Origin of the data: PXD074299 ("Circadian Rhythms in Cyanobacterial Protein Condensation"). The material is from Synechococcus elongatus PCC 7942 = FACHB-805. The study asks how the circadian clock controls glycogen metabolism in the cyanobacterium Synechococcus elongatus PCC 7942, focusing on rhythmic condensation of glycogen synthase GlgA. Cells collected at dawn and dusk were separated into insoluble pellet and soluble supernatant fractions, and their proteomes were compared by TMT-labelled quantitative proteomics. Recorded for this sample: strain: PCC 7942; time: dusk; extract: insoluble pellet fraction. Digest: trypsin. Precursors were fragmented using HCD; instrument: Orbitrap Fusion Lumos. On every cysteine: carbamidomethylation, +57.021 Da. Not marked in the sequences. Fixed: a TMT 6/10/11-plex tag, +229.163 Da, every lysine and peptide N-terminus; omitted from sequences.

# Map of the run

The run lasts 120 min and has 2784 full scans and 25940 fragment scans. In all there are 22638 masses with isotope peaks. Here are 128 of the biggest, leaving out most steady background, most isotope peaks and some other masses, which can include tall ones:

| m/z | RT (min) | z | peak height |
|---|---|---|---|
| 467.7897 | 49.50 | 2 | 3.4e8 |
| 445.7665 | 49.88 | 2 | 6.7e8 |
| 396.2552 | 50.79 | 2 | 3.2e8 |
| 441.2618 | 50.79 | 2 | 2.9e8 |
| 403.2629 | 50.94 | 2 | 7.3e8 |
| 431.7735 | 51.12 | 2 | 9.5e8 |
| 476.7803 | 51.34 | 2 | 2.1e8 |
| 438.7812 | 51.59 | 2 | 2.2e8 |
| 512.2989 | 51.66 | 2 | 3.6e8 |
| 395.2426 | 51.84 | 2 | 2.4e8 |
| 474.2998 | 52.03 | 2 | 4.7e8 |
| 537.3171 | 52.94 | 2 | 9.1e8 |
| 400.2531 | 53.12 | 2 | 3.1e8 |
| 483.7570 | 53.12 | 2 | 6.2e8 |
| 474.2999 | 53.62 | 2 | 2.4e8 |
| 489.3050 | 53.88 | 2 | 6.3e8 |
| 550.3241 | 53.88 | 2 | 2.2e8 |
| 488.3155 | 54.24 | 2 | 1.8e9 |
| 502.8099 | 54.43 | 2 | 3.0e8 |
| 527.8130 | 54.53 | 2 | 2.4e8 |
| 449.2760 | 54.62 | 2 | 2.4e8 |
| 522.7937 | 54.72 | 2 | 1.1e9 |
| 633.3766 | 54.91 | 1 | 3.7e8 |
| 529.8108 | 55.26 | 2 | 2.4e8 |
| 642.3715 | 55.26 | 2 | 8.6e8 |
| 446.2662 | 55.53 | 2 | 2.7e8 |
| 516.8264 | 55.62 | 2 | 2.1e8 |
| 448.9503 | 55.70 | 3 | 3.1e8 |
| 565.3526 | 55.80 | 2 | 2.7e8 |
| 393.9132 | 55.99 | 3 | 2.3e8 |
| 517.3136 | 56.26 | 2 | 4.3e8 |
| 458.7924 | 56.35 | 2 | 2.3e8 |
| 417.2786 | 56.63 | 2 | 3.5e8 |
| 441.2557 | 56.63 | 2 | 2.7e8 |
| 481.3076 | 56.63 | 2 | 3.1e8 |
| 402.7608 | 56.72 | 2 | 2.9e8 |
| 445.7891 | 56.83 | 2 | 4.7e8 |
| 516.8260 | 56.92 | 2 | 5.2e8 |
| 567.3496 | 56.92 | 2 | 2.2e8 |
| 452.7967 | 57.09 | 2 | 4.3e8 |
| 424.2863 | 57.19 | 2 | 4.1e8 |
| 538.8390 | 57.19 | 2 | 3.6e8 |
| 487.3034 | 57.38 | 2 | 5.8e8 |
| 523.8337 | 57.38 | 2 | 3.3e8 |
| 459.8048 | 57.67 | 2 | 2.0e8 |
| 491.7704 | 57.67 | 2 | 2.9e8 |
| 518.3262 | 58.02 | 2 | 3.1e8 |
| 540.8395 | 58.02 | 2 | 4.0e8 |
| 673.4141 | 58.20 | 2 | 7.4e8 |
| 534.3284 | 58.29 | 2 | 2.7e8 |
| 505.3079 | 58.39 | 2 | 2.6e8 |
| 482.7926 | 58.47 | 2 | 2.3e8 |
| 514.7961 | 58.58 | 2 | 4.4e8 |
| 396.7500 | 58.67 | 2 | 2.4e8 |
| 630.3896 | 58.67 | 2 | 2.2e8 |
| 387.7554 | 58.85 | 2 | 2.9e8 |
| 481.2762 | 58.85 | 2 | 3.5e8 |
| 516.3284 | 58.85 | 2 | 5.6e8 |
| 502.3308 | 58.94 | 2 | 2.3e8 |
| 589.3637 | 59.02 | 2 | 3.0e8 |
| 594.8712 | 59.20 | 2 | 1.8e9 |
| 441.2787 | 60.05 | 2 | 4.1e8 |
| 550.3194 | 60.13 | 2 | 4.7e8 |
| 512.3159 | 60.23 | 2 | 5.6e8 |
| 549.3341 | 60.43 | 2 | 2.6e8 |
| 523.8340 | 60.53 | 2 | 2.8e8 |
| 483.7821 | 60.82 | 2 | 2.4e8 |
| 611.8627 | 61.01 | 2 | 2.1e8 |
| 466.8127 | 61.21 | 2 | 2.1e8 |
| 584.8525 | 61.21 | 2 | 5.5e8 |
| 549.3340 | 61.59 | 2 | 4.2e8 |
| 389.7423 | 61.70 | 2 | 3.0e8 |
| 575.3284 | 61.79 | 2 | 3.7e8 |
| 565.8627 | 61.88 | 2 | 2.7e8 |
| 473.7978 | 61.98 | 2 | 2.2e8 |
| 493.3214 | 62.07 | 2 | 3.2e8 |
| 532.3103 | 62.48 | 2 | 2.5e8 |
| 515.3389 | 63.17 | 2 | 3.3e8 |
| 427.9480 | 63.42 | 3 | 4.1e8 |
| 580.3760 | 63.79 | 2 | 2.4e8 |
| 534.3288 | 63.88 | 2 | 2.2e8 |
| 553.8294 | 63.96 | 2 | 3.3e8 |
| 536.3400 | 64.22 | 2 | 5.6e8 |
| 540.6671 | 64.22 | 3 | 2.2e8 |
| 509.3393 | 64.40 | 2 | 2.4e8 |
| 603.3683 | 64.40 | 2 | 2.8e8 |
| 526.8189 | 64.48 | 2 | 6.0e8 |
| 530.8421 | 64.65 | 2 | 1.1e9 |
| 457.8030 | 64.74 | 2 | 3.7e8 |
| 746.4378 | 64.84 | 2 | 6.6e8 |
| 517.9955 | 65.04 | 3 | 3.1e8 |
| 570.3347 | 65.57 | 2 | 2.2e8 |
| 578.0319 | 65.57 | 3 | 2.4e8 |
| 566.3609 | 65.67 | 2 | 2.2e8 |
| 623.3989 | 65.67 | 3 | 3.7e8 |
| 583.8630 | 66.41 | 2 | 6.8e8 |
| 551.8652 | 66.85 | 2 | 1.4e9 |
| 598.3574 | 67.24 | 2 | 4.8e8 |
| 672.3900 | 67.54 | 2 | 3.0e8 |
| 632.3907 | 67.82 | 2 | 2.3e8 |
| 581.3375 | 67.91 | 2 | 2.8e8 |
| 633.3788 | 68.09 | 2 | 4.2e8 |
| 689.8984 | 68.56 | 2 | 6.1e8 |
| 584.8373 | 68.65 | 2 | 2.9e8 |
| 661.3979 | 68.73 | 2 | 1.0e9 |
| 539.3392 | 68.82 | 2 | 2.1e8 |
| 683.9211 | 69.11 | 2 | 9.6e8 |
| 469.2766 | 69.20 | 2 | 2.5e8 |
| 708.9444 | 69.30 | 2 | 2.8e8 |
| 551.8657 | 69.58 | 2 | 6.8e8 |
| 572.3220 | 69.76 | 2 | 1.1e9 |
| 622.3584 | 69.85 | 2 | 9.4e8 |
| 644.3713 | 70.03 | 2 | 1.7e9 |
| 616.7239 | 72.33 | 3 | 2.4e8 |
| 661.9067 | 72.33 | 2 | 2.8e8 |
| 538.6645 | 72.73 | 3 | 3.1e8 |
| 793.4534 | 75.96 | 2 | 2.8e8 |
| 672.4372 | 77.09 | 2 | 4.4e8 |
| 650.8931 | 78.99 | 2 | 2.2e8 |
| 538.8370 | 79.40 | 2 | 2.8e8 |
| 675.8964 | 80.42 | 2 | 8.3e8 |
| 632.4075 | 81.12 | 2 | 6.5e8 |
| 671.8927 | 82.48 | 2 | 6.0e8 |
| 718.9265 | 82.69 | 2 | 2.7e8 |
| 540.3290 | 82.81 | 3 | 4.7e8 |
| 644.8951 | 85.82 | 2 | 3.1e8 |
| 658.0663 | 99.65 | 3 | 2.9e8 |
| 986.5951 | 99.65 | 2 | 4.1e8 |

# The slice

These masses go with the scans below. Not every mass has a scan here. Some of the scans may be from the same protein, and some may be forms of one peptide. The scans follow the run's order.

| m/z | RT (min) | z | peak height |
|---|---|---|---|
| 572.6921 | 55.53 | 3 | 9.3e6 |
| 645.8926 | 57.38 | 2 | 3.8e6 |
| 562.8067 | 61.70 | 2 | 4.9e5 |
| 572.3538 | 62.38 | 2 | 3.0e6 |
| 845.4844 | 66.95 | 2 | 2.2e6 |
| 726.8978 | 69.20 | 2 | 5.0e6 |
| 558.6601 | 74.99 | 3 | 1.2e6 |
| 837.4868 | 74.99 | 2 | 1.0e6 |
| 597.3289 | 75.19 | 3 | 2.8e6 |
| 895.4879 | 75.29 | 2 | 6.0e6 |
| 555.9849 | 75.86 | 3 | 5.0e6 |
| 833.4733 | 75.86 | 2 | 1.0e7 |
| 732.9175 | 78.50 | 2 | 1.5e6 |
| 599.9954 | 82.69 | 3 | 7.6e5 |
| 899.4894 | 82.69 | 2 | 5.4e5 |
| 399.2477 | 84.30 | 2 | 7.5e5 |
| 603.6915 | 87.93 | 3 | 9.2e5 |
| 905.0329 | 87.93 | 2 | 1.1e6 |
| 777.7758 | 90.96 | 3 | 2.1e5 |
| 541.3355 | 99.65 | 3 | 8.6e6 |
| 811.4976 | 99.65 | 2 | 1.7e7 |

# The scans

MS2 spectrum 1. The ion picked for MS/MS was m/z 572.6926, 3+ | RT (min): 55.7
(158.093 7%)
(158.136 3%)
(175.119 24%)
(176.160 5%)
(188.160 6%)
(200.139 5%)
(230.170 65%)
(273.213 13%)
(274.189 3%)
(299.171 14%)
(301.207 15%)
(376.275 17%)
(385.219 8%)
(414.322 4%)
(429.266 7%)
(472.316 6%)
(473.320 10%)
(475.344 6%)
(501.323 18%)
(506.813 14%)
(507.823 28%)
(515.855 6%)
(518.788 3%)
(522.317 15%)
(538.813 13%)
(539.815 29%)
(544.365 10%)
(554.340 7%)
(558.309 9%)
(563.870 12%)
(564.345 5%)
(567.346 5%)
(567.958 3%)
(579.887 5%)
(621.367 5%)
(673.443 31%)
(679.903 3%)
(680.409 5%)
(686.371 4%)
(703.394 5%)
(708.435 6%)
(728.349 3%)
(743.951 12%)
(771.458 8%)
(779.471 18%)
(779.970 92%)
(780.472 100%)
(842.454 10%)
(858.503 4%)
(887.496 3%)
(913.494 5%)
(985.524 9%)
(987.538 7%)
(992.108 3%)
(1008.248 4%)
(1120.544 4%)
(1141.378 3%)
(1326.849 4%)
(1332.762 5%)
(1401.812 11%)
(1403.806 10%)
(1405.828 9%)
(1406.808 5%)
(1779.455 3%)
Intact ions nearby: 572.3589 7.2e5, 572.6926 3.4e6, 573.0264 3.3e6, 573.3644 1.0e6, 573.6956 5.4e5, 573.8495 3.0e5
Fragment annotation:
mz,ion
230.17,cleaved tag
273.21,a1+
301.21,b1+
376.28,y1+
429.27,b2+
475.34,y2+
515.86,y5++
522.32,b5++
558.31,b3+
579.89,y6++
621.37,b7++
673.44,y4+
686.37,b4+
708.44,y8++
First choice: AQEQKPTVK
Estimated probability: 99%

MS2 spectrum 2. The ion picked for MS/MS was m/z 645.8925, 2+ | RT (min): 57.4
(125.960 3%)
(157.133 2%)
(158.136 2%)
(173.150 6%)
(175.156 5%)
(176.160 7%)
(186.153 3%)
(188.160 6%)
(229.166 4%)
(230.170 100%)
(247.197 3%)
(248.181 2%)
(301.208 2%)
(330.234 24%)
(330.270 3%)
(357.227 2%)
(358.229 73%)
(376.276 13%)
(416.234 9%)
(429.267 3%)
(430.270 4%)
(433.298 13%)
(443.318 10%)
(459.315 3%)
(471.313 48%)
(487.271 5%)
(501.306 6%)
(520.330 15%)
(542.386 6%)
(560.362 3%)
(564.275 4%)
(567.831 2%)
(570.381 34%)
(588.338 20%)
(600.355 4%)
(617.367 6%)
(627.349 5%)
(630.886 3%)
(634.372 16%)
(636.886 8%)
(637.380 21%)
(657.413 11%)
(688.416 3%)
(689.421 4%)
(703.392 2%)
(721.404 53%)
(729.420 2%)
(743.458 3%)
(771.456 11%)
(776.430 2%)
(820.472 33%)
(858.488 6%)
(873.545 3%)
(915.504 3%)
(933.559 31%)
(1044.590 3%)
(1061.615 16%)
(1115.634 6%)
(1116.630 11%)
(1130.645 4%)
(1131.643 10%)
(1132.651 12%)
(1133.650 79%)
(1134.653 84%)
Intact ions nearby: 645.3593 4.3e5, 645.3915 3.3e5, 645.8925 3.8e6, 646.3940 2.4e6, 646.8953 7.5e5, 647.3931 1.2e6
Fragment annotation:
mz,ion
230.17,cleaved tag
330.23,a1+
358.23,b1+
376.28,y1+
433.30,y2+
443.32,a2+
471.31,b2+
520.33,y3+
542.39,a3+
570.38,b3+
634.37,y4+
636.89,prec-H2O++
637.38,prec-NH3++
657.41,b4+
703.39,y5-H2O+
721.40,y5+
743.46,a5+
771.46,b5+
820.47,y6+
858.49,b6+
915.50,b7+
933.56,y7+
First choice: QLVSNSGK
Estimated probability: 99%

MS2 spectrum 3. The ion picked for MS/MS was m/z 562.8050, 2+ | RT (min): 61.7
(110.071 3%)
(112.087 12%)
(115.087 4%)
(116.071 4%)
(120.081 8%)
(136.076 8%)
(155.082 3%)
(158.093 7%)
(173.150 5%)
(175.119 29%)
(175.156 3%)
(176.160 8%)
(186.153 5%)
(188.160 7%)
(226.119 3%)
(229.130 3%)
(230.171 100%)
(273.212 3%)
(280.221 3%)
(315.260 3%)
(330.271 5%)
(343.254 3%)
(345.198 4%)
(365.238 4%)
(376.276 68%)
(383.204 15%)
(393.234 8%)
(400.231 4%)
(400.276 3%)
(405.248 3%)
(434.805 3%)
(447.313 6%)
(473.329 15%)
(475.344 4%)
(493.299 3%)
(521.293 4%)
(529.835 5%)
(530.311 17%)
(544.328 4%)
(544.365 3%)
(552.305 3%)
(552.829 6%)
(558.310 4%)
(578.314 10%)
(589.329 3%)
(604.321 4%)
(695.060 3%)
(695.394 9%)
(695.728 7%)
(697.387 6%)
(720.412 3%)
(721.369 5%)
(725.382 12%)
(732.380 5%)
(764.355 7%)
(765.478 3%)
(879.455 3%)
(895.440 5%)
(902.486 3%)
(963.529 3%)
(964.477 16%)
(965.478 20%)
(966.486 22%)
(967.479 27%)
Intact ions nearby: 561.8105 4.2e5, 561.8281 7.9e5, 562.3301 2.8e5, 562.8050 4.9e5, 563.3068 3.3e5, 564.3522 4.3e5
Fragment annotation:
mz,ion
112.09,imm. R-NH3
120.08,imm. F
136.08,imm. Y
158.09,y1-NH3+
175.12,y1+
226.12,int. PGA
229.13,y2-NH3+
230.17,cleaved tag
365.24,a1+
383.20,y4-NH3+
393.23,b1+
400.23,y4+
493.30,a2+
521.29,b2+
578.31,b3+
604.32,y6+
697.39,a4+
725.38,b4+
732.38,y7+
879.46,b6+
First choice: YQGFPGAR
Estimated probability: 95%

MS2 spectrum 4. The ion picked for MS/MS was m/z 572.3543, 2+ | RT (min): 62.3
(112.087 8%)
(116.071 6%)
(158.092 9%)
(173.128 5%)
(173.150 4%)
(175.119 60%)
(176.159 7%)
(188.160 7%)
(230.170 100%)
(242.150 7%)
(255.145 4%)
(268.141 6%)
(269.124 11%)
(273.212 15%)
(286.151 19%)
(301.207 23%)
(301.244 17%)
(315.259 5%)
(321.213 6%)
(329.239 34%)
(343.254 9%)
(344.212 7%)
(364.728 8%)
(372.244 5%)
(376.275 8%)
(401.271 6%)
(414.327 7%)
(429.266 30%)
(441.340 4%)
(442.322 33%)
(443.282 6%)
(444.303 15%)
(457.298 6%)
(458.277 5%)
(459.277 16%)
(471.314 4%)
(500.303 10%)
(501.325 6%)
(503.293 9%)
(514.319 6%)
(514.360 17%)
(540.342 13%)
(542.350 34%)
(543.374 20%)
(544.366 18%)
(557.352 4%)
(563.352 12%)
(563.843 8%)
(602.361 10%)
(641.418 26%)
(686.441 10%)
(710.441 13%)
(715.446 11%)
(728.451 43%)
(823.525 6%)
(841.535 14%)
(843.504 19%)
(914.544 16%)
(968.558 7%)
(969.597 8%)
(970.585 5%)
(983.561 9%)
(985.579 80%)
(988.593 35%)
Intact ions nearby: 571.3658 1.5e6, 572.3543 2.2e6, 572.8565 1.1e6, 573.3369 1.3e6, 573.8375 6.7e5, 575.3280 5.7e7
Fragment annotation:
mz,ion
112.09,imm. R-NH3
158.09,y1-NH3+
175.12,y1+
230.17,cleaved tag
273.21,a1+
286.15,y2-NH3+
301.21,b1+
401.27,a2+
429.27,b2+
503.29,y4+
514.36,a3+
542.35,b3+
563.35,prec-H2O++
563.84,prec-NH3++
602.36,y5+
641.42,b4+
710.44,b5-H2O+
715.45,y6+
728.45,b5+
823.53,b6-H2O+
841.54,b6+
843.50,y7+
969.60,b7+
970.59,b7+ isotope
First choice: AQIVSLQR
Estimated probability: 99%

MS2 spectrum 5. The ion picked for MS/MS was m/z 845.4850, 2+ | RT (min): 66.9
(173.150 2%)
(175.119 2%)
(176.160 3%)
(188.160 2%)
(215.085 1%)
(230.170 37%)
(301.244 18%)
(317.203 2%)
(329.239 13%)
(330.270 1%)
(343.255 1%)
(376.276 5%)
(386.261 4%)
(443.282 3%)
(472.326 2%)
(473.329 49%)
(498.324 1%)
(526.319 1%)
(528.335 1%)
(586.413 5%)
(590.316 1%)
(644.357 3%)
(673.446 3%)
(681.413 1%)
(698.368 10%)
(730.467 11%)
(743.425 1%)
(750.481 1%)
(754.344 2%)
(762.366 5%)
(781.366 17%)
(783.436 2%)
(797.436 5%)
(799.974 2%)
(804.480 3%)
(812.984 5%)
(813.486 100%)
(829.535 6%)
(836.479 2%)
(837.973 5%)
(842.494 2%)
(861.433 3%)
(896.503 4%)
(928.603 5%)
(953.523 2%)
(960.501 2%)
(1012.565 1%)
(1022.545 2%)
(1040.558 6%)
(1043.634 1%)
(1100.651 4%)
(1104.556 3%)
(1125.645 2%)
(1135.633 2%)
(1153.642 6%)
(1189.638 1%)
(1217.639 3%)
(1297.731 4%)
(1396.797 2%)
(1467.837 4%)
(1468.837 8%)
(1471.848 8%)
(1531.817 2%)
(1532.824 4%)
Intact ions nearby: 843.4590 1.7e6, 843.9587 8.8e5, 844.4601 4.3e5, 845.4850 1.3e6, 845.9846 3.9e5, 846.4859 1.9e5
Fragment annotation:
mz,ion
230.17,cleaved tag
301.24,a1+
329.24,b1+
376.28,y1+
386.26,b2+
443.28,b3+
473.33,y2+
526.32,b4-CH4SO+
586.41,y3+
590.32,b4+
673.45,y4+
698.37,b6-CH4SO+
730.47,y5+
762.37,b6+
797.44,b7-CH4SO+
813.49,prec-CH4SO++
829.54,y6+
836.48,prec-H2O++
861.43,b7+
896.50,b8-CH4SO+
928.60,y7+
953.52,b9-CH4SO+
960.50,b8+
1040.56,b10-CH4SO+
1043.63,y8+
1100.65,y9+
1104.56,b10+
1153.64,b11-CH4SO+
1189.64,a11+
1217.64,b11+
1297.73,y12-CH4SO+
First choice: VGGM[+15.9949]GDVVGSLPK
Estimated probability: 99%

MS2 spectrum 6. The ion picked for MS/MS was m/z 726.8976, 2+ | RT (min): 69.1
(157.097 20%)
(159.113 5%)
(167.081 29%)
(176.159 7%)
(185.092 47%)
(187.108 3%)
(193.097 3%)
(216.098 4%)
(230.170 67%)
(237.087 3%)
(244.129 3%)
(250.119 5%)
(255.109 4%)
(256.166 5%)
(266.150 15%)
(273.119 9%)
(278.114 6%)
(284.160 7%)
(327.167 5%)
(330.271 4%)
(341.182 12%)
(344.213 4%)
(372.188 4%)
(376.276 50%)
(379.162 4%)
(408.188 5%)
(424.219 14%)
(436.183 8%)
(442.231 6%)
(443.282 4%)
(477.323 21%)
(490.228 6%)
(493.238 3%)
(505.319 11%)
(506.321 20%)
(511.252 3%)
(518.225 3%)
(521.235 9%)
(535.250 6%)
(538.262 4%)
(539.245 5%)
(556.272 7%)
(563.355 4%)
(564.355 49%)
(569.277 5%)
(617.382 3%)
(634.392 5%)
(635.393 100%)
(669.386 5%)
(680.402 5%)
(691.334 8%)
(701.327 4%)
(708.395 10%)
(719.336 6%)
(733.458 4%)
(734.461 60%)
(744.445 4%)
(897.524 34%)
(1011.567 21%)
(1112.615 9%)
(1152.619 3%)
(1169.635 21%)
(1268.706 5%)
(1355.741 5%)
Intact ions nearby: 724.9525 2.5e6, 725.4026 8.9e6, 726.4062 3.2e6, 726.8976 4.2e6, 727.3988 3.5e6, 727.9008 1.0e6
Fragment annotation: none made
First choice: unknown

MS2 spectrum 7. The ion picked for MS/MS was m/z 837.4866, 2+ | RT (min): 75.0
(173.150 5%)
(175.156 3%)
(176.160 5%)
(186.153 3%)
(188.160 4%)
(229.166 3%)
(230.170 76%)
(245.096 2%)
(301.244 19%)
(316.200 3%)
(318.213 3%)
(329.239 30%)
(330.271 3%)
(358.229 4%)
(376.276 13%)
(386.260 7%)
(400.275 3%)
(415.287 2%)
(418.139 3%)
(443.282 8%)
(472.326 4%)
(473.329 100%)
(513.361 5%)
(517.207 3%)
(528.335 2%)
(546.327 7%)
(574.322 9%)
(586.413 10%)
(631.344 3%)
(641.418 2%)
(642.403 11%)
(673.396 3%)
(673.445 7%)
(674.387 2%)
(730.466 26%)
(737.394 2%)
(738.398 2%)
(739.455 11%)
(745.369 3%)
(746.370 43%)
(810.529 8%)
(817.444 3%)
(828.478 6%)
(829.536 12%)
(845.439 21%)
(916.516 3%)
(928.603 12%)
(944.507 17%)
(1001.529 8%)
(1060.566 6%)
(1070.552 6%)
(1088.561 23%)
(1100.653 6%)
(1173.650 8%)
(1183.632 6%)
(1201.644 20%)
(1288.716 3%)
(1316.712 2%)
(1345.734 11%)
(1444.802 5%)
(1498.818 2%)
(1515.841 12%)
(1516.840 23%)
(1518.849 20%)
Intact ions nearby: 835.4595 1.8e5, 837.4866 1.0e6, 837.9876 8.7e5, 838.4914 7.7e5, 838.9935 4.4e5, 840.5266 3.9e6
Relative to scan 5, this peptide measures about 16.00 Da lighter. The peaks in common include that scan's y1+, y2+, y3+, y4+, y5+, y6+, y7+ and y9+. Shifted by that mass: that scan's b4+ to 574.32, b6+ to 746.37, b7+ to 845.44, b8+ to 944.51, b10+ to 1088.56.
Fragment annotation:
mz,ion
230.17,cleaved tag
301.24,a1+
329.24,b1+
376.28,y1+
386.26,b2+
443.28,b3+
473.33,y2+
546.33,a4+
574.32,b4+
586.41,y3+
631.34,b5+
673.45,y4+
730.47,y5+
746.37,b6+
817.44,a7+
828.48,prec-H2O++
829.54,y6+
845.44,b7+
916.52,a8+
928.60,y7+
944.51,b8+
1001.53,b9+
1060.57,a10+
1070.55,b10-H2O+
1088.56,b10+
1100.65,y9+
1173.65,a11+
1183.63,b11-H2O+
1201.64,b11+
1288.72,y11+
1345.73,y12+
First choice: VGGMGDVVGSLPK
Estimated probability: 99%

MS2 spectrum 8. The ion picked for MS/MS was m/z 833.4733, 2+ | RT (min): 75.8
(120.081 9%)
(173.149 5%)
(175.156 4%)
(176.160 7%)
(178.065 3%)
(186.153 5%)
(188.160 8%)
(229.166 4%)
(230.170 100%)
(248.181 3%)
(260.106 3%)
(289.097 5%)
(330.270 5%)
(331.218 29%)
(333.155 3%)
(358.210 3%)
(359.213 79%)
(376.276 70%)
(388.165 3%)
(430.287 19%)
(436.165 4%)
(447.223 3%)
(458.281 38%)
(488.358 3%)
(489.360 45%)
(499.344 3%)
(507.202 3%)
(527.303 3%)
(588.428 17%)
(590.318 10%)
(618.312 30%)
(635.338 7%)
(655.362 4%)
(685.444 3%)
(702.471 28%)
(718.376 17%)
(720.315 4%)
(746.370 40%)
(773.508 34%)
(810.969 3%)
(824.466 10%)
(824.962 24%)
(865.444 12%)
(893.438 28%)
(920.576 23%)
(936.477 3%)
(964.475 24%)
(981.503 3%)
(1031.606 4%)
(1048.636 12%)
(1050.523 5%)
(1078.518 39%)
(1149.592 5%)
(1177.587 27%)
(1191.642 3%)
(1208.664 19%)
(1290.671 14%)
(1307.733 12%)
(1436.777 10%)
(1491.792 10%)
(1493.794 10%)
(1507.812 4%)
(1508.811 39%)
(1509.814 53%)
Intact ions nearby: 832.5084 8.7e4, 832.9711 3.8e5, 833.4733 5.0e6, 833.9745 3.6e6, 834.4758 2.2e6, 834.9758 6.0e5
Fragment annotation:
mz,ion
120.08,imm. F
230.17,cleaved tag
260.11,int. VC
289.10,int. CQ
331.22,a1+
333.16,int. FAN
359.21,b1+
376.28,y1+
388.17,int. VCQ
430.29,a2+
436.17,int. CQF
458.28,b2+
489.36,y2+
507.20,int. CQFA
588.43,y3+
590.32,a3+
618.31,b3+
685.44,y4-NH3+
702.47,y4+
718.38,a4+
746.37,b4+
773.51,y5+
824.47,prec-H2O++
824.96,prec-NH3++
865.44,a5+
893.44,b5+
920.58,y6+
936.48,a6+
964.48,b6+
1031.61,y7-NH3+
1048.64,y7+
1050.52,a7+
1078.52,b7+
1149.59,a8+
1177.59,b8+
1191.64,y8-NH3+
1208.66,y8+
1290.67,b9+
1307.73,y9+
First choice: EVCQFANVLK
Estimated probability: 99%

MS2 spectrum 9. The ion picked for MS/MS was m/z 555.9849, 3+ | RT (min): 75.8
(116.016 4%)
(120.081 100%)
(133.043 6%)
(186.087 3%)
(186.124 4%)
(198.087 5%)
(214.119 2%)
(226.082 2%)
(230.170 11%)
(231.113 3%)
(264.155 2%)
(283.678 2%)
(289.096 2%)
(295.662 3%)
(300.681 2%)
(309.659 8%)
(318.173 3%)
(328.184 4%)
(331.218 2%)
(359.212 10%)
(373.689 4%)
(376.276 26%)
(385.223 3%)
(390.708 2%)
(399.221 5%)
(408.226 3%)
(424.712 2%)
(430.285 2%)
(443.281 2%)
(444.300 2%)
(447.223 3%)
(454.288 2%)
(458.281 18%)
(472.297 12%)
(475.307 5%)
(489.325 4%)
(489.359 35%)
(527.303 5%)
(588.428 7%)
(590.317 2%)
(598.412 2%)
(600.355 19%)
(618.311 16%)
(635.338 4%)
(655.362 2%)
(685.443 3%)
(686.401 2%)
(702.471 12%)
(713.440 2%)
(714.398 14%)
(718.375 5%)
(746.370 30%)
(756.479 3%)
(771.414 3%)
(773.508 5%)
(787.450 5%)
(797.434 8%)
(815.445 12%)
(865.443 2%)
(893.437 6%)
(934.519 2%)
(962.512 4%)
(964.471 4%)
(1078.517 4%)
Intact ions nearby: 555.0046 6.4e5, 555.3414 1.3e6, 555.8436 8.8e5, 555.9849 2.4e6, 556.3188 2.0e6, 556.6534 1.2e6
The same neutral mass as scan 8, at another charge and at about the same time. Shared peaks include that scan's b5+, b6+, b7+, y1+, y2+, y3+, y4+ and y5+.
Fragment annotation:
mz,ion
120.08,imm. F
133.04,imm. C(cam)
186.09,int. AN
186.12,int. NV-CO
214.12,int. NV
230.17,cleaved tag
289.10,int. CQ
331.22,a1+
359.21,b1+
376.28,y1+
430.29,a2+
458.28,b2+
489.36,y2+
588.43,y3+
590.32,a3+
618.31,b3+
685.44,y4-NH3+
702.47,y4+
718.38,a4+
746.37,b4+
756.48,y5-NH3+
773.51,y5+
865.44,a5+
893.44,b5+
964.47,b6+
1078.52,b7+
First choice: EVCQFANVLK
Estimated probability: 99%

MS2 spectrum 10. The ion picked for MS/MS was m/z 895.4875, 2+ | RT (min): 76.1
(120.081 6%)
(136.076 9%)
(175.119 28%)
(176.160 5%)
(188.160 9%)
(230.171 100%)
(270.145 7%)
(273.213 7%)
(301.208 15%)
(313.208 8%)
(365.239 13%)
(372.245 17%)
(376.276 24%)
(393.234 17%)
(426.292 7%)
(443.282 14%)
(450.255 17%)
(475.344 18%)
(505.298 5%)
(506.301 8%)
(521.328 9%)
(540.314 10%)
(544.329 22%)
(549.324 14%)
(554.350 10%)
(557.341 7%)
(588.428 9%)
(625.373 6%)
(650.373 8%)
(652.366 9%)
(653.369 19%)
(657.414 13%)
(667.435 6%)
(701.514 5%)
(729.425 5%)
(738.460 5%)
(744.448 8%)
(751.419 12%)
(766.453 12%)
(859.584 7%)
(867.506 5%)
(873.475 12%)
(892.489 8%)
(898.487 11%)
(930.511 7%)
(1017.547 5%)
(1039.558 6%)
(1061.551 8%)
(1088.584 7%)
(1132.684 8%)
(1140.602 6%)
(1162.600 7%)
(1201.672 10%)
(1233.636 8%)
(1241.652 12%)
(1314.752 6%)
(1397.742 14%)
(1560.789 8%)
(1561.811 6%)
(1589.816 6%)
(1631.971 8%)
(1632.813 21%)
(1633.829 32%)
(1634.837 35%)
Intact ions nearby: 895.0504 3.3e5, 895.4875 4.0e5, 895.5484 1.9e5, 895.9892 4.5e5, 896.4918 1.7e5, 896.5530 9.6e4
Fragment annotation:
mz,ion
120.08,imm. F
136.08,imm. Y
175.12,y1+
230.17,cleaved tag
270.15,int. TAP
365.24,a1+
393.23,b1+
450.26,b2+
521.33,a3+
540.31,y5-NH3+
549.32,b3+
557.34,y5+
650.37,b4+
729.43,y7+
751.42,b5+
892.49,y8+
898.49,b6+
1039.56,y9+
1061.55,b7+
1140.60,y10+
1162.60,b8+
1233.64,b9+
1241.65,y11+
1397.74,y13+
First choice: YGVTTFYTAPTAIR
Estimated probability: 99%

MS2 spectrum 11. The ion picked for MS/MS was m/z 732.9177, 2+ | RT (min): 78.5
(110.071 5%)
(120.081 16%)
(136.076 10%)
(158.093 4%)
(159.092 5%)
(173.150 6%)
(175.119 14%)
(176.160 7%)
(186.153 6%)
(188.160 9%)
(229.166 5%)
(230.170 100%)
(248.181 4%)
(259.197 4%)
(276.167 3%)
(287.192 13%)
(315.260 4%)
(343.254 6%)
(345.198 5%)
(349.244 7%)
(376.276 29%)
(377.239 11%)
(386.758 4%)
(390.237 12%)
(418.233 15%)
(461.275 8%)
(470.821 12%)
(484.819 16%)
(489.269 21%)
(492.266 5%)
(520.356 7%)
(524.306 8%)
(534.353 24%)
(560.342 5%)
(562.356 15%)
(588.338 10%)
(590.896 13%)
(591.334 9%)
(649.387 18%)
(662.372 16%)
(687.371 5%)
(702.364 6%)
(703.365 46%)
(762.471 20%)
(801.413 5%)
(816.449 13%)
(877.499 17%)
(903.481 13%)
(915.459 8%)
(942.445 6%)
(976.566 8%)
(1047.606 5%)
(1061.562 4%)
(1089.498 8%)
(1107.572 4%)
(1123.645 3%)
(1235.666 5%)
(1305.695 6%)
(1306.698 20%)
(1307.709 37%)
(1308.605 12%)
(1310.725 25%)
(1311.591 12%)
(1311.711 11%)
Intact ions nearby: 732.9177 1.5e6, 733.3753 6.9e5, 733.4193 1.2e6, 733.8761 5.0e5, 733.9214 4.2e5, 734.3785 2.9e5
Fragment annotation:
mz,ion
159.09,imm. W
230.17,cleaved tag
259.20,a1+
287.19,b1+
376.28,y1+
390.24,a2+
418.23,b2+
461.28,a3+
489.27,b3+
524.31,y7++
560.34,a4+
562.36,y2+
588.34,b4+
649.39,y3+
703.37,b5+
762.47,y4+
816.45,b6+
877.50,y5+
903.48,b7+
976.57,y6+
1047.61,y7+
First choice: GMAVDLSWK
Estimated probability: 99%
Another precursor seems to contribute: FFYNNFQTR (2+, m/z 733.37): y1+ 175.12, y2+ 276.17, b3+ 687.37, b4+ 801.41, b5+ 915.46, y7+ 942.45, y8+ 1089.50

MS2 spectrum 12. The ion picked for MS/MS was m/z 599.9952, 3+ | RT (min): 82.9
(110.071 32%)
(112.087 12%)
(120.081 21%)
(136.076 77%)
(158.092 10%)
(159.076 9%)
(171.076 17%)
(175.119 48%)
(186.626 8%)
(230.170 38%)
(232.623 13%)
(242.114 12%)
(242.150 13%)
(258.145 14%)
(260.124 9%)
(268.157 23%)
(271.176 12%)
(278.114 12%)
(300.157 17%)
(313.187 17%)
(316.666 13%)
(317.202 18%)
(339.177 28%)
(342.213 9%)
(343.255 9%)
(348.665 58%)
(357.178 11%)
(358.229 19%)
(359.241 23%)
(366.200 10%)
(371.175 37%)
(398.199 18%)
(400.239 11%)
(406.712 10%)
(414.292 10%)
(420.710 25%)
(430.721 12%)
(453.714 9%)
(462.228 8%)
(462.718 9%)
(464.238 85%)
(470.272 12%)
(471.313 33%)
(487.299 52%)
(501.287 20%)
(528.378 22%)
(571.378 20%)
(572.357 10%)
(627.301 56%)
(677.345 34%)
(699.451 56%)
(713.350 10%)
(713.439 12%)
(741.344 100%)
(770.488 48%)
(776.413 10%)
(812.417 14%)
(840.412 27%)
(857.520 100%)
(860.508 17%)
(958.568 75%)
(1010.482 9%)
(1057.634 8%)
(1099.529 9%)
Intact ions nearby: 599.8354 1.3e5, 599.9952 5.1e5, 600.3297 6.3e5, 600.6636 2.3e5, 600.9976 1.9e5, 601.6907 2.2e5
Fragment annotation:
mz,ion
112.09,imm. R-NH3
136.08,imm. Y
158.09,y1-NH3+
159.08,int. SA
175.12,y1+
230.17,cleaved tag
242.11,int. TSA-H2O
242.15,int. IQ
258.15,int. SAV
260.12,int. TSA
271.18,y2-NH3+
278.11,int. YN
313.19,int. IQA
317.20,b1+
342.21,y3-NH3+
359.24,y3+
400.24,b2-CH4SO+
464.24,b2+
470.27,y4-NH3+
487.30,y4+
627.30,b3+
677.35,b4-CH4SO+
699.45,y6+
713.35,a4+
741.34,b4+
770.49,y7+
776.41,b5-CH4SO+
812.42,a5+
840.41,b5+
857.52,y8+
958.57,y9+
1010.48,b7-H2O+
1057.63,y10+
1099.53,b8+
First choice: SM[+15.9949]YNVTSAVIQALR
Estimated probability: 99%

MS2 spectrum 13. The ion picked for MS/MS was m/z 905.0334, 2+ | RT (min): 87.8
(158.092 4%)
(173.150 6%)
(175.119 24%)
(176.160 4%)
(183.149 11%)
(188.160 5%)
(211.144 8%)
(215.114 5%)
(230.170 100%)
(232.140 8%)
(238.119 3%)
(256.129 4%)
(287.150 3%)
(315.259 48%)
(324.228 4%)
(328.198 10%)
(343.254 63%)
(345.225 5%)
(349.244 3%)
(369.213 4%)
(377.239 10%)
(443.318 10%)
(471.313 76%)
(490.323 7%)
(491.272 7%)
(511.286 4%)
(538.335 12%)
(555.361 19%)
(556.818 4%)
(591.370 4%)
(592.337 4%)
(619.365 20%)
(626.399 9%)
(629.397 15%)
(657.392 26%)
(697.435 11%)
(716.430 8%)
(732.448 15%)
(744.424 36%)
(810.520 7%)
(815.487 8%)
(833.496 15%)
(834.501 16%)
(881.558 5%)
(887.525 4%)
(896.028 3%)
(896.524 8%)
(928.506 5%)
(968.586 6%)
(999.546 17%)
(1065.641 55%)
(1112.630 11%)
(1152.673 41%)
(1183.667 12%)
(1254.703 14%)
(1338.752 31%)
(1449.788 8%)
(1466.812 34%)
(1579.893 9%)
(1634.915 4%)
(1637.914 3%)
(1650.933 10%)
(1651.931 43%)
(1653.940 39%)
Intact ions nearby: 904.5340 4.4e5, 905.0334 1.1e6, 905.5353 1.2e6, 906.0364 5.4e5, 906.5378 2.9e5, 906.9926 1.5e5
Fragment annotation:
mz,ion
158.09,y1-NH3+
175.12,y1+
183.15,int. PI-CO
211.14,int. PI
215.11,y2-NH3+
230.17,cleaved tag
232.14,y2+
238.12,int. PSA-H2O
256.13,int. PSA
315.26,a1+
324.23,int. PIL
328.20,y3-NH3+
343.25,b1+
345.23,y3+
369.21,int. PSAI
443.32,a2+
471.31,b2+
511.29,int. PSAIAA
538.34,y5-NH3+
555.36,y5+
626.40,y6+
629.40,a3+
657.39,b3+
697.44,y7+
716.43,a4+
744.42,b4+
810.52,y8+
881.56,y9+
896.03,prec-H2O++
896.52,prec-NH3++
928.51,b6+
968.59,y10+
999.55,b7+
1065.64,y11+
1112.63,b8+
1152.67,y12+
1183.67,b9+
1254.70,b10+
1338.75,y13+
1449.79,y14-NH3+
1466.81,y14+
First choice: IQWSPSAIAAPILGR
Estimated probability: 99%

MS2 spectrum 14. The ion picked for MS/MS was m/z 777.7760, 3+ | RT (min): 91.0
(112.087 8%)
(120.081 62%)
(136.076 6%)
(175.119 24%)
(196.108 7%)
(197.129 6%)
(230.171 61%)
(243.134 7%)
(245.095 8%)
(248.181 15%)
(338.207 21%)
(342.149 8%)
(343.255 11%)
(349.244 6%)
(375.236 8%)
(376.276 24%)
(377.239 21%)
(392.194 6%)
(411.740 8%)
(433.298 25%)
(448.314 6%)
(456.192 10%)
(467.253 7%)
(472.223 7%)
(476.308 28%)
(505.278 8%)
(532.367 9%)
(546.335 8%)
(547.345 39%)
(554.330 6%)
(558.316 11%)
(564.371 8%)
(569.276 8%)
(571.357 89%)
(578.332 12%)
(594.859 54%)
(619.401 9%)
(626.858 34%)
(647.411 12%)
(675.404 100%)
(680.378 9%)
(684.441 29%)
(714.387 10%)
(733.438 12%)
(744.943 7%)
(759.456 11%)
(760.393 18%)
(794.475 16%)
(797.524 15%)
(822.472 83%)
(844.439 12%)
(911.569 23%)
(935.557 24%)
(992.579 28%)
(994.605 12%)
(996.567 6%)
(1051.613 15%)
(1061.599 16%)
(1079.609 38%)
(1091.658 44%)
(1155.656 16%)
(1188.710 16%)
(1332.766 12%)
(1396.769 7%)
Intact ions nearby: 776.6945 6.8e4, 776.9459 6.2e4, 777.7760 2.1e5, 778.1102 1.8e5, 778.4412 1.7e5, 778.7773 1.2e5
Fragment annotation:
mz,ion
112.09,imm. R-NH3
120.08,imm. F
175.12,y1+
197.13,int. PV
230.17,cleaved tag
245.10,int. PM[+15.9949]
342.15,int. PPM[+15.9949]
349.24,a1+
375.24,y3+
377.24,b1+
448.31,a2+
456.19,int. PPM[+15.9949]N
472.22,int. PM[+15.9949]NL
476.31,b2+
546.34,y10-CH4SO++
547.35,b3+
554.33,y5-NH3+
569.28,int. PPM[+15.9949]NL
571.36,y5+
578.33,y10++
594.86,y11-CH4SO++
626.86,y11++
647.41,a4+
675.40,b4+
684.44,y6+
794.48,a5+
797.52,y7+
822.47,b5+
911.57,y8+
935.56,b6+
992.58,b7+
994.61,y9-CH4SO+
1051.61,a8+
1061.60,b8-H2O+
1079.61,b8+
1091.66,y10-CH4SO+
1155.66,y10+
1188.71,y11-CH4SO+
1332.77,y13-CH4SO+
1396.77,y13+
First choice: FVAQFIGSPPM[+15.9949]NLIPVTVR
Estimated probability: 99%

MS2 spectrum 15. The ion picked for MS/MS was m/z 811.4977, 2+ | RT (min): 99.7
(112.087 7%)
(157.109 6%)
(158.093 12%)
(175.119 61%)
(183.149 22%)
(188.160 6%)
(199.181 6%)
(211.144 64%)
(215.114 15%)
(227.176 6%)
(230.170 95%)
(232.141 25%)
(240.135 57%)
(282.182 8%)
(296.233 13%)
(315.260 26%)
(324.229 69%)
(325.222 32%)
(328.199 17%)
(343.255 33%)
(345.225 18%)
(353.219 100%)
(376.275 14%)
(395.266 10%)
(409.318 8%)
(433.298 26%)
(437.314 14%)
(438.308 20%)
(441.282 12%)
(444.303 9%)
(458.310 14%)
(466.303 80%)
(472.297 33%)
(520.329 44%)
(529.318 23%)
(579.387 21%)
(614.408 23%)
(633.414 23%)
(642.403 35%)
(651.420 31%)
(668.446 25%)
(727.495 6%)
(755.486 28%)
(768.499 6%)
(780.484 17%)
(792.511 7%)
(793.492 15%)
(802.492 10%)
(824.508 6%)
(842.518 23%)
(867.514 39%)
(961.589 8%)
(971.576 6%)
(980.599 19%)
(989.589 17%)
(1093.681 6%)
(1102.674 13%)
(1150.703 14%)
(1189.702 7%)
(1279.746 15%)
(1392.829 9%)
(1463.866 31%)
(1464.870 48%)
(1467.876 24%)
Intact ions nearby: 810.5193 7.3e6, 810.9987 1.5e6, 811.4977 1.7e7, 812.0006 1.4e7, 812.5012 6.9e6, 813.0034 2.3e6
Fragment annotation:
mz,ion
230.17,cleaved tag
315.26,a1+
343.26,b1+
376.28,y1+
433.30,y2+
444.30,a2+
472.30,b2+
520.33,y3+
529.32,b3+
614.41,a4+
633.41,y4+
642.40,b4+
727.50,a5+
755.49,b5+
780.48,y5+
802.49,prec-H2O++
824.51,b6-H2O+
842.52,b6+
867.51,y6+
961.59,a7+
971.58,b7-H2O+
980.60,y7+
989.59,b7+
1093.68,y8+
1102.67,b8+
1150.70,y9+
1189.70,b9+
1279.75,y10+
First choice: LEGLLSFISGK
Estimated probability: 99%

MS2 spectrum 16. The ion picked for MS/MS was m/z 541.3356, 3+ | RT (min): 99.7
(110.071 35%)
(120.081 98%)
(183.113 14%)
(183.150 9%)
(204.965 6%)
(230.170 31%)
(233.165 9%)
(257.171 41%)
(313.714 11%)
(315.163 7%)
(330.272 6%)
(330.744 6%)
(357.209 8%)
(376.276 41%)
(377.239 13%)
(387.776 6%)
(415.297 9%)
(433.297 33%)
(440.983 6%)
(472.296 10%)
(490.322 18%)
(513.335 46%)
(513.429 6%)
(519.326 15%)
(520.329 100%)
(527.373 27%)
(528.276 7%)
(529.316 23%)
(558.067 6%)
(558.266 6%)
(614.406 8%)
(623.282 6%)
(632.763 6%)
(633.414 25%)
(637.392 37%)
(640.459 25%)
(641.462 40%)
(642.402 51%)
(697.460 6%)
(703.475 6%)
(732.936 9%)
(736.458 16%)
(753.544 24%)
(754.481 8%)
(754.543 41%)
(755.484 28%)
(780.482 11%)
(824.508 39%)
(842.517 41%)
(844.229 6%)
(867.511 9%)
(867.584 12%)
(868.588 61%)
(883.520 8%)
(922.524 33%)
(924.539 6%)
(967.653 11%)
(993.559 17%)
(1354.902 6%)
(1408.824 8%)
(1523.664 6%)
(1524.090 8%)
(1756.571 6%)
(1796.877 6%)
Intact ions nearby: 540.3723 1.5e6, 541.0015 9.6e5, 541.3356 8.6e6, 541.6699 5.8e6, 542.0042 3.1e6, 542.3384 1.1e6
The same neutral mass as scan 15, at another charge and at about the same time. Recurring here: scan 15's b5+, b6+, y1+, y2+, y3+, y4+, y5+ and y6+.
Fragment annotation:
mz,ion
120.08,imm. F
230.17,cleaved tag
376.28,y1+
433.30,y2+
472.30,b2+
520.33,y3+
529.32,b3+
614.41,a4+
633.41,y4+
642.40,b4+
755.48,b5+
780.48,y5+
824.51,b6-H2O+
842.52,b6+
867.51,y6+
First choice: LEGLLSFISGK
Estimated probability: 99%
Another precursor seems to contribute: FLFVADAIHK (3+, m/z 540.33): b2+ 490.32, y2+ 513.34, b3+ 637.39, y4+ 697.46, b4+ 736.46, y6+ 883.52, b6+ 922.52, b7+ 993.56

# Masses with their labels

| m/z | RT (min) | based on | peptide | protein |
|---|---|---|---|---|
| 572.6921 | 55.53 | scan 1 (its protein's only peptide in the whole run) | AQEQKPTVK | nusG (rests on one peptide) |
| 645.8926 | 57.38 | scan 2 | QLVSNSGK | NADPH-dependent FMN reductase-like domain-containing protein (Q31NG4) |
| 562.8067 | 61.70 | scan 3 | YQGFPGAR | DUF3288 domain-containing protein (Q31KR9) |
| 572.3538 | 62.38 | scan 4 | AQIVSLQR | ATPase (Q31PM9) |
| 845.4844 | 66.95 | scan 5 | VGGM[+15.9949]GDVVGSLPK | glgA |
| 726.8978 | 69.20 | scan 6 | unlabelled | - |
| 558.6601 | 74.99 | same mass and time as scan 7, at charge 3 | VGGMGDVVGSLPK | glgA |
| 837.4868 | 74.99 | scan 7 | VGGMGDVVGSLPK | glgA |
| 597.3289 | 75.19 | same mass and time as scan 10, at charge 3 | YGVTTFYTAPTAIR | acsA |
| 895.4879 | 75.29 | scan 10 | YGVTTFYTAPTAIR | acsA |
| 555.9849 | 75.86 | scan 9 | EVCQFANVLK | acsA |
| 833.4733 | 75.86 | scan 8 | EVCQFANVLK | acsA |
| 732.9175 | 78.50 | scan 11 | GMAVDLSWK | glgA |
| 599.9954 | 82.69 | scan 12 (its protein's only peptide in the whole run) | SM[+15.9949]YNVTSAVIQALR | chpY (rests on one peptide) |
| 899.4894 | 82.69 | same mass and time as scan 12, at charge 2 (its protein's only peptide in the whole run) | SM[+15.9949]YNVTSAVIQALR | chpY (rests on one peptide) |
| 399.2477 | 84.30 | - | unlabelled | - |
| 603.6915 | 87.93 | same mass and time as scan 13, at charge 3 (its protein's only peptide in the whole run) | IQWSPSAIAAPILGR | raf1 (rests on one peptide) |
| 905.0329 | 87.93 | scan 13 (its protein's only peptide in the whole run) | IQWSPSAIAAPILGR | raf1 (rests on one peptide) |
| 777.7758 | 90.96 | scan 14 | FVAQFIGSPPM[+15.9949]NLIPVTVR | ATPase (Q31PM9) |
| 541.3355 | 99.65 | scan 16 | LEGLLSFISGK | glgA |
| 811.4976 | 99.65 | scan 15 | LEGLLSFISGK | glgA |

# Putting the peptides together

- Scans 4 and 14: 2 peptides of ATPase (Synpcc7942_0960, Q31PM9). These scans cover residues 229-236 and 284-302 of its 417 residues.
- Scans 5, 7, 11, 15 and 16: 3 peptides of Glycogen synthase (glgA, Q935Y7). These scans cover residues 16-28, 210-220 and 433-441 of its 465 residues.
- Scans 8, 9 and 10: 2 peptides of Acetyl-coenzyme A synthetase (acsA, Q31NI7). These scans cover residues 123-132 and 356-369 of its 656 residues.